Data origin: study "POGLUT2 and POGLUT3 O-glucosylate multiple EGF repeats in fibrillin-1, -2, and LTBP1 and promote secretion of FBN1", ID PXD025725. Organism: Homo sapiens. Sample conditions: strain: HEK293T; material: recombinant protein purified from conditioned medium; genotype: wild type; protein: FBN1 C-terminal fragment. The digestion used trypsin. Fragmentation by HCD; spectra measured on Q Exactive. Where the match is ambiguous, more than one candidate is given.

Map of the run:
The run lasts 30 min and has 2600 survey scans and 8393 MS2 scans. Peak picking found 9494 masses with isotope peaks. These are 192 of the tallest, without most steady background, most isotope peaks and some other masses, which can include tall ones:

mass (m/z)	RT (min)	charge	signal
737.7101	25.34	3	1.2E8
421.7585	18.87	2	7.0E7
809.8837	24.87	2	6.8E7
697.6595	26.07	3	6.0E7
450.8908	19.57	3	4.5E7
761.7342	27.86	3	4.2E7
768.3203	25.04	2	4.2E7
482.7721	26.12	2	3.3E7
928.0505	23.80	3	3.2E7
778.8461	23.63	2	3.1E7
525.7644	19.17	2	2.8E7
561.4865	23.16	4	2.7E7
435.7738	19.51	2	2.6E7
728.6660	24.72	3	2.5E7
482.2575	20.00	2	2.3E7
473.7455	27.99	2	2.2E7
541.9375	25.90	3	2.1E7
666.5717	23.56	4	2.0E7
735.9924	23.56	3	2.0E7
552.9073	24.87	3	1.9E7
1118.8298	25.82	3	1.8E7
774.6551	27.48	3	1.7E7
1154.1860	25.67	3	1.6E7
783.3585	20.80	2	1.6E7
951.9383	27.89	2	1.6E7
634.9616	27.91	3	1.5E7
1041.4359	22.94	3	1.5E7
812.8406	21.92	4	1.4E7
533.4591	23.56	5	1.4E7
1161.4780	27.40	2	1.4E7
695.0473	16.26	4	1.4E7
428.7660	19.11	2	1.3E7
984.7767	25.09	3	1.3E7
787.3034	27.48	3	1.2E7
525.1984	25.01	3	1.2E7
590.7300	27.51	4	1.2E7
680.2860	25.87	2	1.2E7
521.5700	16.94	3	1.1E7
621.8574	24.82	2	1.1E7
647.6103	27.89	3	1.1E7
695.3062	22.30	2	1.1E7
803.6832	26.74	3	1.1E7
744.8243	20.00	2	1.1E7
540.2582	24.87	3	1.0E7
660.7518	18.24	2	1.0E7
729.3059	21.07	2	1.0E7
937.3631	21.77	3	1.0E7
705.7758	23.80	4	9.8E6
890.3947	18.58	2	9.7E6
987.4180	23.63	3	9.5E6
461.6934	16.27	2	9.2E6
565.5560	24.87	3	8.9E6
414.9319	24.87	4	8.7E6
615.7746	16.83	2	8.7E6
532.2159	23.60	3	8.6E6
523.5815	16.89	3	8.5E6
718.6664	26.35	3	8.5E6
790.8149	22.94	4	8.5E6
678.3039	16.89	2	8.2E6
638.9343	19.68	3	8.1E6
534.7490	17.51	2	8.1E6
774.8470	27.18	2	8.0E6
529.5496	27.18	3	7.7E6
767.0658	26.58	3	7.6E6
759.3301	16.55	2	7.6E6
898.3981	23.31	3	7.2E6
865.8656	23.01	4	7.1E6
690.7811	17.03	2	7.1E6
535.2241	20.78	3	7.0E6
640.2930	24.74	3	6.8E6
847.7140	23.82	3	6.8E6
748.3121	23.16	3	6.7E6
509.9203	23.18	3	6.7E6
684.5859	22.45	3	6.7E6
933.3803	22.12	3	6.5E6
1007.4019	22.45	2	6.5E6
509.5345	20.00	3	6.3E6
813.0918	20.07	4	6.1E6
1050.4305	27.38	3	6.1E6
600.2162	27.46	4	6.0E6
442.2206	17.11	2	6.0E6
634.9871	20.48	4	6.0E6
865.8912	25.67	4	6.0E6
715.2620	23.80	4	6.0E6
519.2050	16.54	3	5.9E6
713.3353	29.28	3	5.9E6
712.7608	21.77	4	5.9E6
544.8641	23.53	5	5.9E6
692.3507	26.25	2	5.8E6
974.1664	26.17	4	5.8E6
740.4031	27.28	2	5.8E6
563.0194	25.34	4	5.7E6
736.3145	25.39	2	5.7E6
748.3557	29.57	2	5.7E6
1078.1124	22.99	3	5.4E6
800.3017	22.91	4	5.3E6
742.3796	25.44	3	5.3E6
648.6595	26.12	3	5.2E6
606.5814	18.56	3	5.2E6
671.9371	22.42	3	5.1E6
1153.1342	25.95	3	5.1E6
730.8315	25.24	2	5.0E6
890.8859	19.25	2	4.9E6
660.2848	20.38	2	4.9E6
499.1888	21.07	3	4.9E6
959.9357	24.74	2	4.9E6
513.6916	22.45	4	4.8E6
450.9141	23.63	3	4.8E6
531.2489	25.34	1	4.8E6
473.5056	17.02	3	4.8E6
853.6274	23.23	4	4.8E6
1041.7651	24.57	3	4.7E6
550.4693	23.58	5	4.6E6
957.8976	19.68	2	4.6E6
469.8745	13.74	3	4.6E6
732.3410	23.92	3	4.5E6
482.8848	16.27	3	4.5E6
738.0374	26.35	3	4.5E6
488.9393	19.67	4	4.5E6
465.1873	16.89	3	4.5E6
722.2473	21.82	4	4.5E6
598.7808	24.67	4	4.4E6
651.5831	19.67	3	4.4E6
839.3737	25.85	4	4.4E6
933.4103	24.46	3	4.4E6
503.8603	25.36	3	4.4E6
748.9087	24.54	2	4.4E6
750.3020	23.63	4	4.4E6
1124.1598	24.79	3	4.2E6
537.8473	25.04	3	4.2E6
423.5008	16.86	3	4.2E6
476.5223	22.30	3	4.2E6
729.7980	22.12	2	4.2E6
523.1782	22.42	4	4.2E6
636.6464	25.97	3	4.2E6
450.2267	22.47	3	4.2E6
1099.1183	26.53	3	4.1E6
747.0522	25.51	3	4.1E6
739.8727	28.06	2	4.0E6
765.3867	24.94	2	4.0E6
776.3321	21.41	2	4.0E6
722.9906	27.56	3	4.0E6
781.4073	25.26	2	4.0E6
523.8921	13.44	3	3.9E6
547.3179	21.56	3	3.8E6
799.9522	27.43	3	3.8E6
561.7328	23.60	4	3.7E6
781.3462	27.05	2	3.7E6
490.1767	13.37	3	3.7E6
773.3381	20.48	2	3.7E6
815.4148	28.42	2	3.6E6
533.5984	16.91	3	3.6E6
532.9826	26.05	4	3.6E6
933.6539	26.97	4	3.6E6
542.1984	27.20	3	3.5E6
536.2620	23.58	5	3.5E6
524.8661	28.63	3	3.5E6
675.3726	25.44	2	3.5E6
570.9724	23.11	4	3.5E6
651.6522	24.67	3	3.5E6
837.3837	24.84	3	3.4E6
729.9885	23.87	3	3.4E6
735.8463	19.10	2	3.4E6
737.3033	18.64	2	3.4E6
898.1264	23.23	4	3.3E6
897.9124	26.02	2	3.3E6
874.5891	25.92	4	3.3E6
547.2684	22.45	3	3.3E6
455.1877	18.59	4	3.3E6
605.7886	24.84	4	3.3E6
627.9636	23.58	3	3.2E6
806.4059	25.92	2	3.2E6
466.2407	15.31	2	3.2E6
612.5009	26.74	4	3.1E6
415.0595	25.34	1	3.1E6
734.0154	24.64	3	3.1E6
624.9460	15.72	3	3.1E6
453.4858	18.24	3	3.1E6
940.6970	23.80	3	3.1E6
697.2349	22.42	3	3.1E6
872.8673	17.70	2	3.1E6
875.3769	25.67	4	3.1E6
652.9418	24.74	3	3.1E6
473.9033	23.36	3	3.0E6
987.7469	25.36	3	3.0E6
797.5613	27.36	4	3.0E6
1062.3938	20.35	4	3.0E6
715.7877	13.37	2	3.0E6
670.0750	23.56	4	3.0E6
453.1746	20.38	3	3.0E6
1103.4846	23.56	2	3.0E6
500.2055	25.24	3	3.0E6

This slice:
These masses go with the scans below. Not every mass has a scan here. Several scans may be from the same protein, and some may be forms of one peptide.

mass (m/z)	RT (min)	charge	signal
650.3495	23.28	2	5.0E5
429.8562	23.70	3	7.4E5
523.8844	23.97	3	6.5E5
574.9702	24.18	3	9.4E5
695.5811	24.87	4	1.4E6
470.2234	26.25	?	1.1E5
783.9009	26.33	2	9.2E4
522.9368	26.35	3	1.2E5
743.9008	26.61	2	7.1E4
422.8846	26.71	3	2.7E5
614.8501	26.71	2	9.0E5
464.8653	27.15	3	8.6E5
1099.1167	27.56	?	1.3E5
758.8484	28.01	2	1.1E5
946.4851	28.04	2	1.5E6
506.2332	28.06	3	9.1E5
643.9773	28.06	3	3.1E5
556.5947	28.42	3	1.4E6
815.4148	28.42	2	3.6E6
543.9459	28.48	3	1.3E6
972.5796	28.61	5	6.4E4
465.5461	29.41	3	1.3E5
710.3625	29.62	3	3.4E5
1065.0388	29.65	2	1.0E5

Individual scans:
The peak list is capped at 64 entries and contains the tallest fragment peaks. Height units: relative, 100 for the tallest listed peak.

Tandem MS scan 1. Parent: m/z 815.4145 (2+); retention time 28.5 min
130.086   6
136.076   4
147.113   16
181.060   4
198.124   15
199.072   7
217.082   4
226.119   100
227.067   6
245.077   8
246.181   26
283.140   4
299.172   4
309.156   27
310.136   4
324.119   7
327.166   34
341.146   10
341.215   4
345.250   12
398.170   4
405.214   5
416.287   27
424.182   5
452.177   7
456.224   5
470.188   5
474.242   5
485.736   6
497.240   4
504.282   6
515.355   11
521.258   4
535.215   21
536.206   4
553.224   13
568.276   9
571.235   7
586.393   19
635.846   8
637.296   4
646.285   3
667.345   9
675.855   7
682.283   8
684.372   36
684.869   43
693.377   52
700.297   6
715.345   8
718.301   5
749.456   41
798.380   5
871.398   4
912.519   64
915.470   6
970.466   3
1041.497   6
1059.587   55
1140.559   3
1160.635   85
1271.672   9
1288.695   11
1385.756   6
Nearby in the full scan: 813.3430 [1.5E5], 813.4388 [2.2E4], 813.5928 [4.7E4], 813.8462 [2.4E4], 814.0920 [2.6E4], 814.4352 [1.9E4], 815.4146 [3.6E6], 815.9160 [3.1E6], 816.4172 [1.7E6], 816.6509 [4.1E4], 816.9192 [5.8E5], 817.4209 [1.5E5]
Annotated peaks:
  147.113 y1
  246.181 y2
  345.250 y3
  416.287 y4
  515.355 y5
  586.393 y6
  749.456 y7
  912.519 y8
  1059.587 y9
  1160.635 y10
  1288.695 y11
  1385.756 y12
  693.377 y12²⁺
  245.077 b2
  470.188 b4
  571.235 b5
  718.301 b6
  130.086 y1-NH3
  1271.672 y11-NH3
  635.846 y11-H2O²⁺
  684.372 y12-H2O²⁺
  684.869 y12-NH3²⁺
  227.067 b2-H2O
  324.119 b3-H2O
  452.177 b4-H2O
  553.224 b5-H2O
  700.297 b6-H2O
  217.082 a2
  198.124 int PQ-CO
  226.119 int PQ
  309.156 int PQT-H2O
  327.166 int PQT
  341.146 int DPQ
  398.170 int YYA
  405.214 int YAVA
  497.240 int YYAV
  637.296 int PQTFY
  136.076 immonium Y
Likeliest peptide: EDPQTFYYAVAVVK
Confidence in the match: 99%
Protein: Serotransferrin (TF, P02787)

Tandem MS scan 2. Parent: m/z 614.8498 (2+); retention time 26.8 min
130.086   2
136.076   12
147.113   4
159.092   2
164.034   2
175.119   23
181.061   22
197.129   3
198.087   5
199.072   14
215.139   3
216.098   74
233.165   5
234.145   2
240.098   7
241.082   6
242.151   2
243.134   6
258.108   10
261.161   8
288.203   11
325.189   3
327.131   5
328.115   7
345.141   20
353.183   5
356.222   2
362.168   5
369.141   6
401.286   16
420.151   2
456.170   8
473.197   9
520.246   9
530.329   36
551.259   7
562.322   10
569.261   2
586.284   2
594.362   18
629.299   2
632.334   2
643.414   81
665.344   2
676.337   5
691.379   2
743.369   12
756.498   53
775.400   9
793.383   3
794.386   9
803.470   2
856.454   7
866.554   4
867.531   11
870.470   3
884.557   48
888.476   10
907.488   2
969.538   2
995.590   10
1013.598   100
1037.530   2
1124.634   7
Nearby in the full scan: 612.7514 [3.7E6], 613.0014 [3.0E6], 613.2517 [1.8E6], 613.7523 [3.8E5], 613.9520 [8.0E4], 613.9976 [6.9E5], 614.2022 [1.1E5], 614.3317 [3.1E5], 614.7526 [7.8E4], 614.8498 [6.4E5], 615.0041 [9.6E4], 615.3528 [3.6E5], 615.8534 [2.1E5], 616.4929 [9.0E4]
Annotated peaks:
  175.119 y1
  288.203 y2
  401.286 y3
  530.329 y4
  643.414 y5
  756.498 y6
  884.557 y7
  1013.598 y8
  216.098 b2
  345.141 b3
  473.197 b4
  586.284 b5
  866.554 y7-H2O
  867.531 y7-NH3
  995.590 y8-H2O
  1124.634 y9-NH3
  562.322 y9-H2O²⁺
  198.087 b2-H2O
  199.072 b2-NH3
  327.131 b3-H2O
  328.115 b3-NH3
  456.170 b4-NH3
  569.261 b5-NH3
  215.139 int LE-CO
  240.098 int QE-H2O
  242.151 int QI
  243.134 int LE
  258.108 int QE
Likeliest peptide: SQEQILEILR
Confidence in the match: 99%
Protein: Nucleoprotein TPR (TPR, P12270)

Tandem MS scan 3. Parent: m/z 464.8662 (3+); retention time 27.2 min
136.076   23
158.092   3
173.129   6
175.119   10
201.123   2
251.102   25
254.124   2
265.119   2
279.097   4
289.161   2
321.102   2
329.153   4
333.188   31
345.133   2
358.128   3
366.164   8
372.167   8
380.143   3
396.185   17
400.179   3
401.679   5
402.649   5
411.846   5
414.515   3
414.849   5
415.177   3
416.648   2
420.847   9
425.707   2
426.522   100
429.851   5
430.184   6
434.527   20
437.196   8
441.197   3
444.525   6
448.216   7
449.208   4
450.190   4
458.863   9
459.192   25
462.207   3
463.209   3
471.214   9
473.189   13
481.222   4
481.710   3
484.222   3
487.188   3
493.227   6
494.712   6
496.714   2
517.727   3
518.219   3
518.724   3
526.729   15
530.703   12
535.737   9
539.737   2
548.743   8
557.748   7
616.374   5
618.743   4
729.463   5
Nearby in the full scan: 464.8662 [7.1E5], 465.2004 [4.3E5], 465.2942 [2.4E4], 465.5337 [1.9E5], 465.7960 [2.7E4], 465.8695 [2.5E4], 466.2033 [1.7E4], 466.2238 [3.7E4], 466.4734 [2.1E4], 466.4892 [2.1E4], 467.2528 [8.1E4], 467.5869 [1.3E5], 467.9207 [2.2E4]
Annotated peaks:
  175.119 y1
  333.188 y3
  380.143 y6²⁺
  493.227 y8²⁺
  329.153 y8³⁺
  557.748 y9²⁺
  372.167 y9³⁺
  426.522 y10³⁺
  279.097 b2
  158.092 y1-NH3
  484.222 y8-H2O²⁺
  548.743 y9-H2O²⁺
  251.102 a2
  458.863 precursor-H2O³⁺
  459.192 precursor-NH3³⁺
  136.076 immonium Y
Likeliest peptide: DYELLC(cam)LDGTR with a potassium ion in place of a proton (+37.956 Da); the site is not settled
Confidence in the match: 90%
Protein: Serotransferrin (TF, P02787)

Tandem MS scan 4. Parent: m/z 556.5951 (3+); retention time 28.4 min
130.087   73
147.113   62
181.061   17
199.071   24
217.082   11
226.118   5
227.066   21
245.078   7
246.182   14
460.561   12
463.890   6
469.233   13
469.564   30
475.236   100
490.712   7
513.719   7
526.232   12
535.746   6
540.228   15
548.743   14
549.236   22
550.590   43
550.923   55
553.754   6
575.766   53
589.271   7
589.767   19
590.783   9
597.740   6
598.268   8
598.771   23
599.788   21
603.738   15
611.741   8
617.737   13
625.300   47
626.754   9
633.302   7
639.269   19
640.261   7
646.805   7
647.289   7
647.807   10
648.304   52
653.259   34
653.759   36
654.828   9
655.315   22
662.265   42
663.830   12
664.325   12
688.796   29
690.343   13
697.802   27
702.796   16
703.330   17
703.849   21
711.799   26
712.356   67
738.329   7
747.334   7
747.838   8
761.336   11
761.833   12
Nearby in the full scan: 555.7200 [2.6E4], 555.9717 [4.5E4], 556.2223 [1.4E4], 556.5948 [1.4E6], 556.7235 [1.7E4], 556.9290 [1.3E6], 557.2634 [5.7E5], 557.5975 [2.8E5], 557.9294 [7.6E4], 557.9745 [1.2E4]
Annotated peaks: none
Likeliest peptide: no reliable match

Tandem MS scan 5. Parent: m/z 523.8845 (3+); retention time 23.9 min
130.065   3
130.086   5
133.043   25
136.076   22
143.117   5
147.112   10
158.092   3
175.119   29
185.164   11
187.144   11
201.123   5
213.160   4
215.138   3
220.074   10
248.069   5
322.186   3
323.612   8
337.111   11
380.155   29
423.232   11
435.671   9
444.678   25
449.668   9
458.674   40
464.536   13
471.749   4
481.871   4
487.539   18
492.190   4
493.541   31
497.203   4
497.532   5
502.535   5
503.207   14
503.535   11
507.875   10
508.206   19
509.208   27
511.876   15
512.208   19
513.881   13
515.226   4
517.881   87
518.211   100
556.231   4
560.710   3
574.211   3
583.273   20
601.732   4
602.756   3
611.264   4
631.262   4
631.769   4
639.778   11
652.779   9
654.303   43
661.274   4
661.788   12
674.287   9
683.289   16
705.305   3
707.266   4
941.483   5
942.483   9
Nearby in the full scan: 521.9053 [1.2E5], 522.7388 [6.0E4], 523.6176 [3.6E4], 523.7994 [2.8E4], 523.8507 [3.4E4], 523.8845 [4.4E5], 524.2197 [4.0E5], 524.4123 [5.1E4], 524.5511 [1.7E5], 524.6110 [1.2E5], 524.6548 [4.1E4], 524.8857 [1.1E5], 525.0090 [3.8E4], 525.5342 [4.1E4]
Annotated peaks:
  175.119 y1
  322.186 y2
  423.232 y3
  583.273 y4
  654.303 y5
  611.264 y10²⁺
  661.788 y11²⁺
  705.305 y12²⁺
  248.069 b2
  158.092 y1-NH3
  515.226 y8-H2O²⁺
  602.756 y10-NH3²⁺
  652.779 y11-H2O²⁺
  133.043 a1
  220.074 a2
  517.881 precursor-H2O³⁺
  518.211 precursor-NH3³⁺
  201.123 int SL
Likeliest peptide: C(cam)STSSLLEAC(cam)TFR and a calcium ion in place of two protons (+37.947 Da), position not fixed by the fragments
Confidence in the match: 90%
Protein: Serotransferrin (TF, P02787)

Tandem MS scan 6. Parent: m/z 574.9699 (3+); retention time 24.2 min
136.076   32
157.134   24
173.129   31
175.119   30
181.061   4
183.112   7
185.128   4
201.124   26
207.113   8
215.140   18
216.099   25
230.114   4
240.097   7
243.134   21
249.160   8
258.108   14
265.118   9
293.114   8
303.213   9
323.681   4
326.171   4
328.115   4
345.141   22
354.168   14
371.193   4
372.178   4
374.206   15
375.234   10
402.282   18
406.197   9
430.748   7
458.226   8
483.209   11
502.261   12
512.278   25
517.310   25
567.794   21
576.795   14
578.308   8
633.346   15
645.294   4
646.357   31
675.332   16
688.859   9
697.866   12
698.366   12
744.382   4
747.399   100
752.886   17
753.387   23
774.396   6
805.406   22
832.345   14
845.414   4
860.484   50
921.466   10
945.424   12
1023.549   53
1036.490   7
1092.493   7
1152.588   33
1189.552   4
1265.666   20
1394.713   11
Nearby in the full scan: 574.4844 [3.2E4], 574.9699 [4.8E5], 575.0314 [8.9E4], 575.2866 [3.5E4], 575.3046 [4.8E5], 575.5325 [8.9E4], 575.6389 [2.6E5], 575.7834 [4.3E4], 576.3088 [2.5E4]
Annotated peaks:
  175.119 y1
  303.213 y2
  402.282 y3
  517.310 y4
  646.357 y5
  323.681 y5²⁺
  747.399 y6
  374.206 y6²⁺
  860.484 y7
  430.748 y7²⁺
  1023.549 y8
  512.278 y8²⁺
  1152.588 y9
  576.795 y9²⁺
  1265.666 y10
  633.346 y10²⁺
  1394.713 y11
  697.866 y11²⁺
  805.406 y13²⁺
  201.124 b2
  458.226 b4
  567.794 y9-H2O²⁺
  688.859 y11-H2O²⁺
  752.886 y12-H2O²⁺
  753.387 y12-NH3²⁺
  183.112 b2-H2O
  845.414 b7-H2O
  1189.552 b10-NH3
  173.129 a2
  215.140 int LT
  216.099 int SQ
  230.114 int QE-CO
  240.097 int QE-H2O
  243.134 int EL
  258.108 int QE
  265.118 int EY-CO
  293.114 int EY
  345.141 int SQE
  354.168 int ELE-H2O
  371.193 int QEL
  372.178 int ELE
  406.197 int LEY
  136.076 immonium Y
  698.366 y11²⁺+i
Likeliest peptide: LSQELEYLTEDVKR
Confidence in the match: 99%
Protein: Nucleoprotein TPR (TPR, P12270)

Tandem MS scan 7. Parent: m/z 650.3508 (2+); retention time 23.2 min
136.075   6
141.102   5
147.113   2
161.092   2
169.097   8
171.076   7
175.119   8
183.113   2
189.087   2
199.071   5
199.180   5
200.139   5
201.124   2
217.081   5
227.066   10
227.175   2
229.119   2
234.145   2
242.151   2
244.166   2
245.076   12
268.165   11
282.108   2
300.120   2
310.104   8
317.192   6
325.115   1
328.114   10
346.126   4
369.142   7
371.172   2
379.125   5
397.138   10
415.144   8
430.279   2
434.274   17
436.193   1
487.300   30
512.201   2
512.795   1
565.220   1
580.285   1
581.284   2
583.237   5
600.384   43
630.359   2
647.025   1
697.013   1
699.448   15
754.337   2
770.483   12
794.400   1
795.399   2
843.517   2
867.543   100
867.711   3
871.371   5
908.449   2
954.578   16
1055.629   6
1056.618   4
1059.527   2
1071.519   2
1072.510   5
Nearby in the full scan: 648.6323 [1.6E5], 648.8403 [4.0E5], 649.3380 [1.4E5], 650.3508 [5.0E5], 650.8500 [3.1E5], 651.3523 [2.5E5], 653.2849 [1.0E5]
Annotated peaks:
  175.119 y1
  317.192 y3
  430.279 y4
  487.300 y5
  600.384 y6
  699.448 y7
  770.483 y8
  867.543 y9
  434.274 y9²⁺
  954.578 y10
  1055.629 y11
  245.076 b2
  346.126 b3
  227.066 b2-H2O
  328.114 b3-H2O
  415.144 b4-H2O
  512.201 b5-H2O
  583.237 b6-H2O
  795.399 b8-H2O
  217.081 a2
  141.102 int PA-CO
  161.092 int TS-CO
  169.097 int PA
  171.076 int TS-H2O
  189.087 int TS
  242.151 int GLA
  268.165 int PAV
Likeliest peptide: EDTSPAVLGLAAR
Confidence in the match: 99%
Protein: Nidogen-2 (NID2, Q14112)

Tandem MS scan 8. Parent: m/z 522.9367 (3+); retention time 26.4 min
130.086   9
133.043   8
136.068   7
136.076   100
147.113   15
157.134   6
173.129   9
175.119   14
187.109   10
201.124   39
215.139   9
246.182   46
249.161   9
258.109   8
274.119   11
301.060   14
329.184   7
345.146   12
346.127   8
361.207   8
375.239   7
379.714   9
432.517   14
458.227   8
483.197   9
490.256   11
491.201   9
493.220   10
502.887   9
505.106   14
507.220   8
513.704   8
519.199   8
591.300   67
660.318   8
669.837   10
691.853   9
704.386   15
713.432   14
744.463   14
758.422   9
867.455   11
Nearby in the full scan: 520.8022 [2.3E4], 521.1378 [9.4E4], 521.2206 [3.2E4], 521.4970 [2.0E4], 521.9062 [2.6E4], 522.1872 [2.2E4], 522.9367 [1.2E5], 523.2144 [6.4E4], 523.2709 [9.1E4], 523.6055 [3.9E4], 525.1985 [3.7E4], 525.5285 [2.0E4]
Against scan 6, the neutral mass is about 156.10 Da lighter. Shared peaks include scan 6's b2 and b4. Moved by the same mass: scan 6's y2 to 147.113 (y1 here), y3 to 246.182 (y2 here), y4 to 361.207 (y3 here), y5 to 490.256 (y4 here), y6 to 591.300 (y5 here).
Annotated peaks:
  147.113 y1
  246.182 y2
  361.207 y3
  490.256 y4
  591.300 y5
  704.386 y6
  867.455 y7
  201.124 b2
  329.184 b3
  458.227 b4
  130.086 y1-NH3
  173.129 a2
  215.139 int LT
  258.109 int QE
  346.127 int TED
  136.076 immonium Y
Likeliest peptide: LSQELEYLTEDVK
Confidence in the match: 99%
Protein: Nucleoprotein TPR (TPR, P12270)

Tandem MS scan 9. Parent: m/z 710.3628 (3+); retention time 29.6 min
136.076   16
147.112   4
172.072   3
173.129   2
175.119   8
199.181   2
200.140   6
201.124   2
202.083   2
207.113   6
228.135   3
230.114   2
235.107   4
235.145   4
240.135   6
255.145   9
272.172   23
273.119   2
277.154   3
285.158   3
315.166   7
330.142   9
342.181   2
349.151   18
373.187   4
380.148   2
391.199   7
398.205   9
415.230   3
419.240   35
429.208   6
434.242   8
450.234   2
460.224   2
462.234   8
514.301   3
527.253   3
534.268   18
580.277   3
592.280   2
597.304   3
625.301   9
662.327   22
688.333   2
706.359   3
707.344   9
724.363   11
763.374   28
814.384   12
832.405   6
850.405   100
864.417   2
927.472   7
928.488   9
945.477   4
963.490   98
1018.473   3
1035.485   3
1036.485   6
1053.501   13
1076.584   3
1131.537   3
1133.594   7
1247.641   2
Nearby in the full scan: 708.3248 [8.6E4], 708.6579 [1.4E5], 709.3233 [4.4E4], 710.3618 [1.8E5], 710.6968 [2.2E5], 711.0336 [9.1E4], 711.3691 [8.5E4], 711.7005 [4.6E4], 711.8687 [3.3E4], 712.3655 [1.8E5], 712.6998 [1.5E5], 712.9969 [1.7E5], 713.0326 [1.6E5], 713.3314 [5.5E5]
Annotated peaks:
  175.119 y1
  272.172 y2
  419.240 y3
  534.268 y4
  662.327 y5
  763.374 y6
  850.405 y7
  963.490 y8
  1076.584 y9
  1133.594 y10
  1247.641 y11
  235.107 b2
  349.151 b3
  462.234 b4
  625.301 b5
  724.363 b6
  1053.501 b10
  255.145 y2-NH3
  373.187 y6-H2O²⁺
  945.477 y8-H2O
  706.359 b6-H2O
  707.344 b6-NH3
  1035.485 b10-H2O
  207.113 a2
  434.242 a4
  597.304 a5
  172.072 int NG
  173.129 int IS-CO
  200.140 int NL-CO
  201.124 int IS
  202.083 int SN
  228.135 int NL
  230.114 int TQ
  273.119 int GTN
  277.154 int LY
  285.158 int NGI
  315.166 int SNL
  330.142 int GTNG
  391.199 int NLY
  136.076 immonium Y
Likeliest peptide: FSNLYVGTNGIISTQDFPR
Confidence in the match: 99%
Protein: Nidogen-2 (NID2, Q14112)

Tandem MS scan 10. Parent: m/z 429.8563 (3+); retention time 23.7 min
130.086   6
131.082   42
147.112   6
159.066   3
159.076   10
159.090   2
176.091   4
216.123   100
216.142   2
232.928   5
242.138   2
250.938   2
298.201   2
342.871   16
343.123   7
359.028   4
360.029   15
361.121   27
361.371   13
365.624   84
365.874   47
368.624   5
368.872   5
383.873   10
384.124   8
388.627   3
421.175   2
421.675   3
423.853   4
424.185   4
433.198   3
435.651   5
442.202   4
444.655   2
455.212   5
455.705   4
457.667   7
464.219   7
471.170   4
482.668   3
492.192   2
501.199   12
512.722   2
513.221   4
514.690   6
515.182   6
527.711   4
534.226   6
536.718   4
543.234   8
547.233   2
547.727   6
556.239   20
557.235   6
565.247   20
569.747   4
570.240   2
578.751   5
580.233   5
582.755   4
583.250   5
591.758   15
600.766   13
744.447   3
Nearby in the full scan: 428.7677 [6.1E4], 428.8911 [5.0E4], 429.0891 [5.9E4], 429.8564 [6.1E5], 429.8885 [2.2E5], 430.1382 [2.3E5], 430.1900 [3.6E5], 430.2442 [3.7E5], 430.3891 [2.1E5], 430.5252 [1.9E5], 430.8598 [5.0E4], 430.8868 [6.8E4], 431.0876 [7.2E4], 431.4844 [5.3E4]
Annotated peaks: none
Likeliest peptide: unidentified

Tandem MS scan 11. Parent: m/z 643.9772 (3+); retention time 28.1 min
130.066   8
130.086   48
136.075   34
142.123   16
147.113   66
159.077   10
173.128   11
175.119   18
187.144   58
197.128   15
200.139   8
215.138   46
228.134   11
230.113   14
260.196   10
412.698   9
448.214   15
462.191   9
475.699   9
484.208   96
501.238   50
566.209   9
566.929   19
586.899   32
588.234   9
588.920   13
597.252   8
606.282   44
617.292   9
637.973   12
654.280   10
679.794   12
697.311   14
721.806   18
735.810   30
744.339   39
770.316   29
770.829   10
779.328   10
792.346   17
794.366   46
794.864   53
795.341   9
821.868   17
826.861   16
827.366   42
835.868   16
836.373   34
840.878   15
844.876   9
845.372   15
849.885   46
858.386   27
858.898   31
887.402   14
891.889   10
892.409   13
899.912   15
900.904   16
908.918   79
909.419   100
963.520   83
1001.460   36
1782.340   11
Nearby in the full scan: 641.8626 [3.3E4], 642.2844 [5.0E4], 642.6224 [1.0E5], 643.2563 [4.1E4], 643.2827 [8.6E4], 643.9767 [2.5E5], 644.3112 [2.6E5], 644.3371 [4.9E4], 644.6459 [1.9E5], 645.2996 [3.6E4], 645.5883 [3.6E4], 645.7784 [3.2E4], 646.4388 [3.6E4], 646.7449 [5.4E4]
Annotated peaks:
  147.113 y1
  260.196 y2
  963.520 y8
  794.366 y14²⁺
  858.386 y15²⁺
  908.918 y16²⁺
  606.282 y16³⁺
  215.138 b2
  130.086 y1-NH3
  849.885 y15-NH3²⁺
  899.912 y16-H2O²⁺
  197.128 b2-H2O
  187.144 a2
  637.973 precursor-H2O³⁺
  617.292 int PENYL
  136.075 immonium Y
  794.864 y14²⁺+i
  909.419 y16²⁺+i
Likeliest peptide: ITQTAEGLDPENYLSIK + a calcium ion in place of two protons (+37.947 Da) (site open)
Confidence in the match: 40%
Protein: Nidogen-2 (NID2, Q14112), if the peptide is right

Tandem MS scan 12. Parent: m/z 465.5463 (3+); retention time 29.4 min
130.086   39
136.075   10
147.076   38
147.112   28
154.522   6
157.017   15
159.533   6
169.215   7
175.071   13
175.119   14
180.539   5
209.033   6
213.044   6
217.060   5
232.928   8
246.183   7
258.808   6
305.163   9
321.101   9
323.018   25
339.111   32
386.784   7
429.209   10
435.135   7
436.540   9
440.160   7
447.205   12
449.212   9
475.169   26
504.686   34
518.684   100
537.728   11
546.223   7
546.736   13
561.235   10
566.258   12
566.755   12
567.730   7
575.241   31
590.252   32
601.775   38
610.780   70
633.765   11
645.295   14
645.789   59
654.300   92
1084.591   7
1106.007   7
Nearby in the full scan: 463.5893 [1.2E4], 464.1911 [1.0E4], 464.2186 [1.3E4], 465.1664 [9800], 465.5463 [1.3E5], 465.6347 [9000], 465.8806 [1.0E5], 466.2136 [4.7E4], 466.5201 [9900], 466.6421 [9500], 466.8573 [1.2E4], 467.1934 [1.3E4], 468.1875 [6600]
Annotated peaks: none
Likeliest peptide: unknown

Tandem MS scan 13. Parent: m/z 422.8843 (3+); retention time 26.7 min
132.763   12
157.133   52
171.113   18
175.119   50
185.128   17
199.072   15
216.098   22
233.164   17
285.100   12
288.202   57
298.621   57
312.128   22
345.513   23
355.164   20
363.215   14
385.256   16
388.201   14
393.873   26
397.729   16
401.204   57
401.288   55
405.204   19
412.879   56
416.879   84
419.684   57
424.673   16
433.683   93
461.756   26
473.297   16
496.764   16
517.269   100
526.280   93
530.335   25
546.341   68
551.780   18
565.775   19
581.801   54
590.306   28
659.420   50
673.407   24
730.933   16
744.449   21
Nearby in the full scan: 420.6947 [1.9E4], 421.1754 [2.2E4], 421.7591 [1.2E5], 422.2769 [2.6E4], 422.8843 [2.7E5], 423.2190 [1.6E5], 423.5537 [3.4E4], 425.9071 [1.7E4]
Compared with scan 2, this peptide measures about 37.95 Da heavier. Shared peaks include scan 2's b2, y1, y2 and y3.
Annotated peaks:
  175.119 y1
  288.202 y2
  401.288 y3
  397.729 y6²⁺
  461.756 y7²⁺
  526.280 y8²⁺
  590.306 y9²⁺
  393.873 y9³⁺
  216.098 b2
  517.269 y8-H2O²⁺
  581.801 y9-NH3²⁺
  199.072 b2-NH3
  416.879 precursor-H2O³⁺
Likeliest peptide: SQEQILEILR, carrying a calcium ion in place of two protons (+37.947 Da) at an undetermined site
Confidence in the match: 90%
Protein: Nucleoprotein TPR (TPR, P12270)

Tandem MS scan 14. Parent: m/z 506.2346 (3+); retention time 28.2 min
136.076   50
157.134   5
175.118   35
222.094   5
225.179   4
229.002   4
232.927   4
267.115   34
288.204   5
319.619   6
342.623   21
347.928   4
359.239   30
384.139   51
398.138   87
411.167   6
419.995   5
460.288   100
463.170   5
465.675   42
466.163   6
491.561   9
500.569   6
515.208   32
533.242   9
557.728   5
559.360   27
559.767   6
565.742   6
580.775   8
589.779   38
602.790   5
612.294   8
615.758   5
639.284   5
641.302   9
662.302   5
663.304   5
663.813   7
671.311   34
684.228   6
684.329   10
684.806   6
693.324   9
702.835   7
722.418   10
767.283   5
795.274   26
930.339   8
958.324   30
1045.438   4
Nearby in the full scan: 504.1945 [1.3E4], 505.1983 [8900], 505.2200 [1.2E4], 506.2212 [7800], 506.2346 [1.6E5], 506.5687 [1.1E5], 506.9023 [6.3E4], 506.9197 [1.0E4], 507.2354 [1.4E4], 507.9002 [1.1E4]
Annotated peaks:
  175.118 y1
  288.204 y2
  359.239 y3
  460.288 y4
  559.360 y5
  722.418 y6
  693.324 y11²⁺
  795.274 b6
  958.324 b7
  602.790 y10-H2O²⁺
  684.329 y11-H2O²⁺
  684.806 y11-NH3²⁺
  267.115 a2
  767.283 a6
  930.339 a7
  500.569 precursor-NH3³⁺
  136.076 immonium Y
Likeliest peptide: MYLGYEYVTAIR, carrying a potassium ion in place of a proton (+37.956 Da) at an undetermined site
Confidence in the match: 90%
Protein: Serotransferrin (TF, P02787)

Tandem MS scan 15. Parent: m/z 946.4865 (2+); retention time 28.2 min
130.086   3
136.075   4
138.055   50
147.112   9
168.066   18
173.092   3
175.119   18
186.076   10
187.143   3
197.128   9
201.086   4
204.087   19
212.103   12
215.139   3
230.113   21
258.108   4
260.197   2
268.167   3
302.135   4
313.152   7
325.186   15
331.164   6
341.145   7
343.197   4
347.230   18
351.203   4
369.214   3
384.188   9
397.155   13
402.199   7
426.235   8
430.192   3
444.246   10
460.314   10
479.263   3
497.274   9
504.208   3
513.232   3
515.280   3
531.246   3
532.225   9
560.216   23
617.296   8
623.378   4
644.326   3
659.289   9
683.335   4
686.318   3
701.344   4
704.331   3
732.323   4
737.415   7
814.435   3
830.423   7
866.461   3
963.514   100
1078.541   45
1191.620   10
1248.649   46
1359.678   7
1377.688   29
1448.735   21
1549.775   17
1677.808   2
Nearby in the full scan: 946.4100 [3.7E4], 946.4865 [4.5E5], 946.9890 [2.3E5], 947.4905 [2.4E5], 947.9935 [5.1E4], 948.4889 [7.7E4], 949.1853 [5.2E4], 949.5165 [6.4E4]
Annotated peaks:
  147.112 y1
  260.197 y2
  347.230 y3
  460.314 y4
  623.378 y5
  737.415 y6
  866.461 y7
  963.514 y8
  1078.541 y9
  1191.620 y10
  1248.649 y11
  1377.688 y12
  1448.735 y13
  1549.775 y14
  1677.808 y15
  215.139 b2
  343.197 b3
  444.246 b4
  515.280 b5
  644.326 b6
  701.344 b7
  814.435 b8
  130.086 y1-NH3
  1359.678 y12-H2O
  830.423 y15-H2O²⁺
  197.128 b2-H2O
  325.186 b3-H2O
  426.235 b4-H2O
  497.274 b5-H2O
  683.335 b7-H2O
  187.143 a2
  173.092 int TA
  201.086 int AE
  212.103 int TQ-H2O
  230.113 int TQ
  258.108 int AEG
  302.135 int TAE
  341.145 int PEN
  402.199 int TQTA
  430.192 int QTAE
  504.208 int PENY
  617.296 int PENYL
  136.075 immonium Y
Likeliest peptide: ITQTAEGLDPENYLSIK
Confidence in the match: 99%
Protein: Nidogen-2 (NID2, Q14112)

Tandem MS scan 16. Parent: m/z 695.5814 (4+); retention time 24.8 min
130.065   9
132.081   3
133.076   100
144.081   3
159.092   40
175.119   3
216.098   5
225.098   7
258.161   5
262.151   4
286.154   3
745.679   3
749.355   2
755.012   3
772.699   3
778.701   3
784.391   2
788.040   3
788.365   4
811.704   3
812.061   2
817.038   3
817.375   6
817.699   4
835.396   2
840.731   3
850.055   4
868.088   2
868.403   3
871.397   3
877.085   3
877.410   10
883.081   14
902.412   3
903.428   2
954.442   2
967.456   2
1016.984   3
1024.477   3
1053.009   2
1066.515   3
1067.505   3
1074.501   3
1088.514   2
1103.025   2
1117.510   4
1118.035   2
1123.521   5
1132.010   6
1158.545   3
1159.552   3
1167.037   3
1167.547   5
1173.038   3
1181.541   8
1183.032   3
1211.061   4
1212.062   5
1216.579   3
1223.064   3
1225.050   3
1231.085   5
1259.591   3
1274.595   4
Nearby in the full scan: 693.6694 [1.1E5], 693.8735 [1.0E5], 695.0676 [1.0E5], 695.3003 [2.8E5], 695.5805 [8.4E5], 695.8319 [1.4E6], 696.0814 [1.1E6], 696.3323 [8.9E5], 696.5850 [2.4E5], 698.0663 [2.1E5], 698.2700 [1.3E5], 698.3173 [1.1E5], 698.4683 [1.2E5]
Annotated peaks:
  175.119 y1
  749.355 y7
  877.410 y9
  1212.062 y22²⁺
  902.412 b8
  1159.552 b11
  788.365 b14²⁺
  903.428 b16²⁺
  1118.035 b21²⁺
  745.679 b21³⁺
  286.154 y2-H2O
  1173.038 b23-H2O²⁺
Likeliest peptide: MGPAIERM(ox)GLSMERMVPAGM(ox)GAGLER
Confidence in the match: 15%
Runners-up: M(ox)GPAIERMGLSMERMVPAGM(ox)GAGLER (10%)
Protein: Heterogeneous nuclear ribonucleoprotein M (HNRNPM, P52272), if the peptide is right

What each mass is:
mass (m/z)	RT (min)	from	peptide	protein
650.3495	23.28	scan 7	EDTSPAVLGLAAR	NID2
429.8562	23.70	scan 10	no label	-
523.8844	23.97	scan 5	C(cam)STSSLLEAC(cam)TFR, carrying a calcium ion in place of two protons (+37.947 Da) at an undetermined site	TF
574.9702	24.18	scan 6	LSQELEYLTEDVKR	TPR
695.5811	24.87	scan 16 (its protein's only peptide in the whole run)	MGPAIERM(ox)GLSMERMVPAGM(ox)GAGLER (only a guess)	HNRNPM, if the peptide is right (rests on one peptide)
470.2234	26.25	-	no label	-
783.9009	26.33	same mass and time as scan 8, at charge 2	LSQELEYLTEDVK	TPR
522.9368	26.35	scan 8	LSQELEYLTEDVK	TPR
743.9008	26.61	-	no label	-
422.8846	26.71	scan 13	SQEQILEILR and a calcium ion in place of two protons (+37.947 Da), position not fixed by the fragments	TPR
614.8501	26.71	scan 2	SQEQILEILR	TPR
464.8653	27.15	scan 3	DYELLC(cam)LDGTR plus a potassium ion in place of a proton (+37.956 Da), site not determined	TF
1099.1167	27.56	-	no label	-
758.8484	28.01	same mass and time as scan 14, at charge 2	MYLGYEYVTAIR and a potassium ion in place of a proton (+37.956 Da), position not fixed by the fragments	TF
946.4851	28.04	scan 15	ITQTAEGLDPENYLSIK	NID2
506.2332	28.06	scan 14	MYLGYEYVTAIR and a potassium ion in place of a proton (+37.956 Da), position not fixed by the fragments	TF
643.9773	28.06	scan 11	ITQTAEGLDPENYLSIK + a calcium ion in place of two protons (+37.947 Da) (site open) (only a guess)	NID2, if the peptide is right
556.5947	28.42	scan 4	no label	-
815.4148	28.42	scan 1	EDPQTFYYAVAVVK	TF
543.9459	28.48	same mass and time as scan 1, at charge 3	EDPQTFYYAVAVVK	TF
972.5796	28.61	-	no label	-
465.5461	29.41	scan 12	no label	-
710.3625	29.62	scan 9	FSNLYVGTNGIISTQDFPR	NID2
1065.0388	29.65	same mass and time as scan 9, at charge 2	FSNLYVGTNGIISTQDFPR	NID2

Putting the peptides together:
- Scans 1, 3, 5 and 14: 4 peptides of Serotransferrin (TF, P02787). These scans cover residues 108-121, 332-343, 577-587 and 684-696 of its 698 residues.
- Scans 2, 6, 8 and 13: 3 peptides of Nucleoprotein TPR (TPR, P12270). These scans cover residues 134-147 and 1192-1201 of its 2363 residues.
- Scans 7, 9 and 15: 3 peptides of Nidogen-2 (NID2, Q14112). These scans cover residues 72-90, 126-138 and 629-645 of its 1375 residues. Scan 11 may belong here too.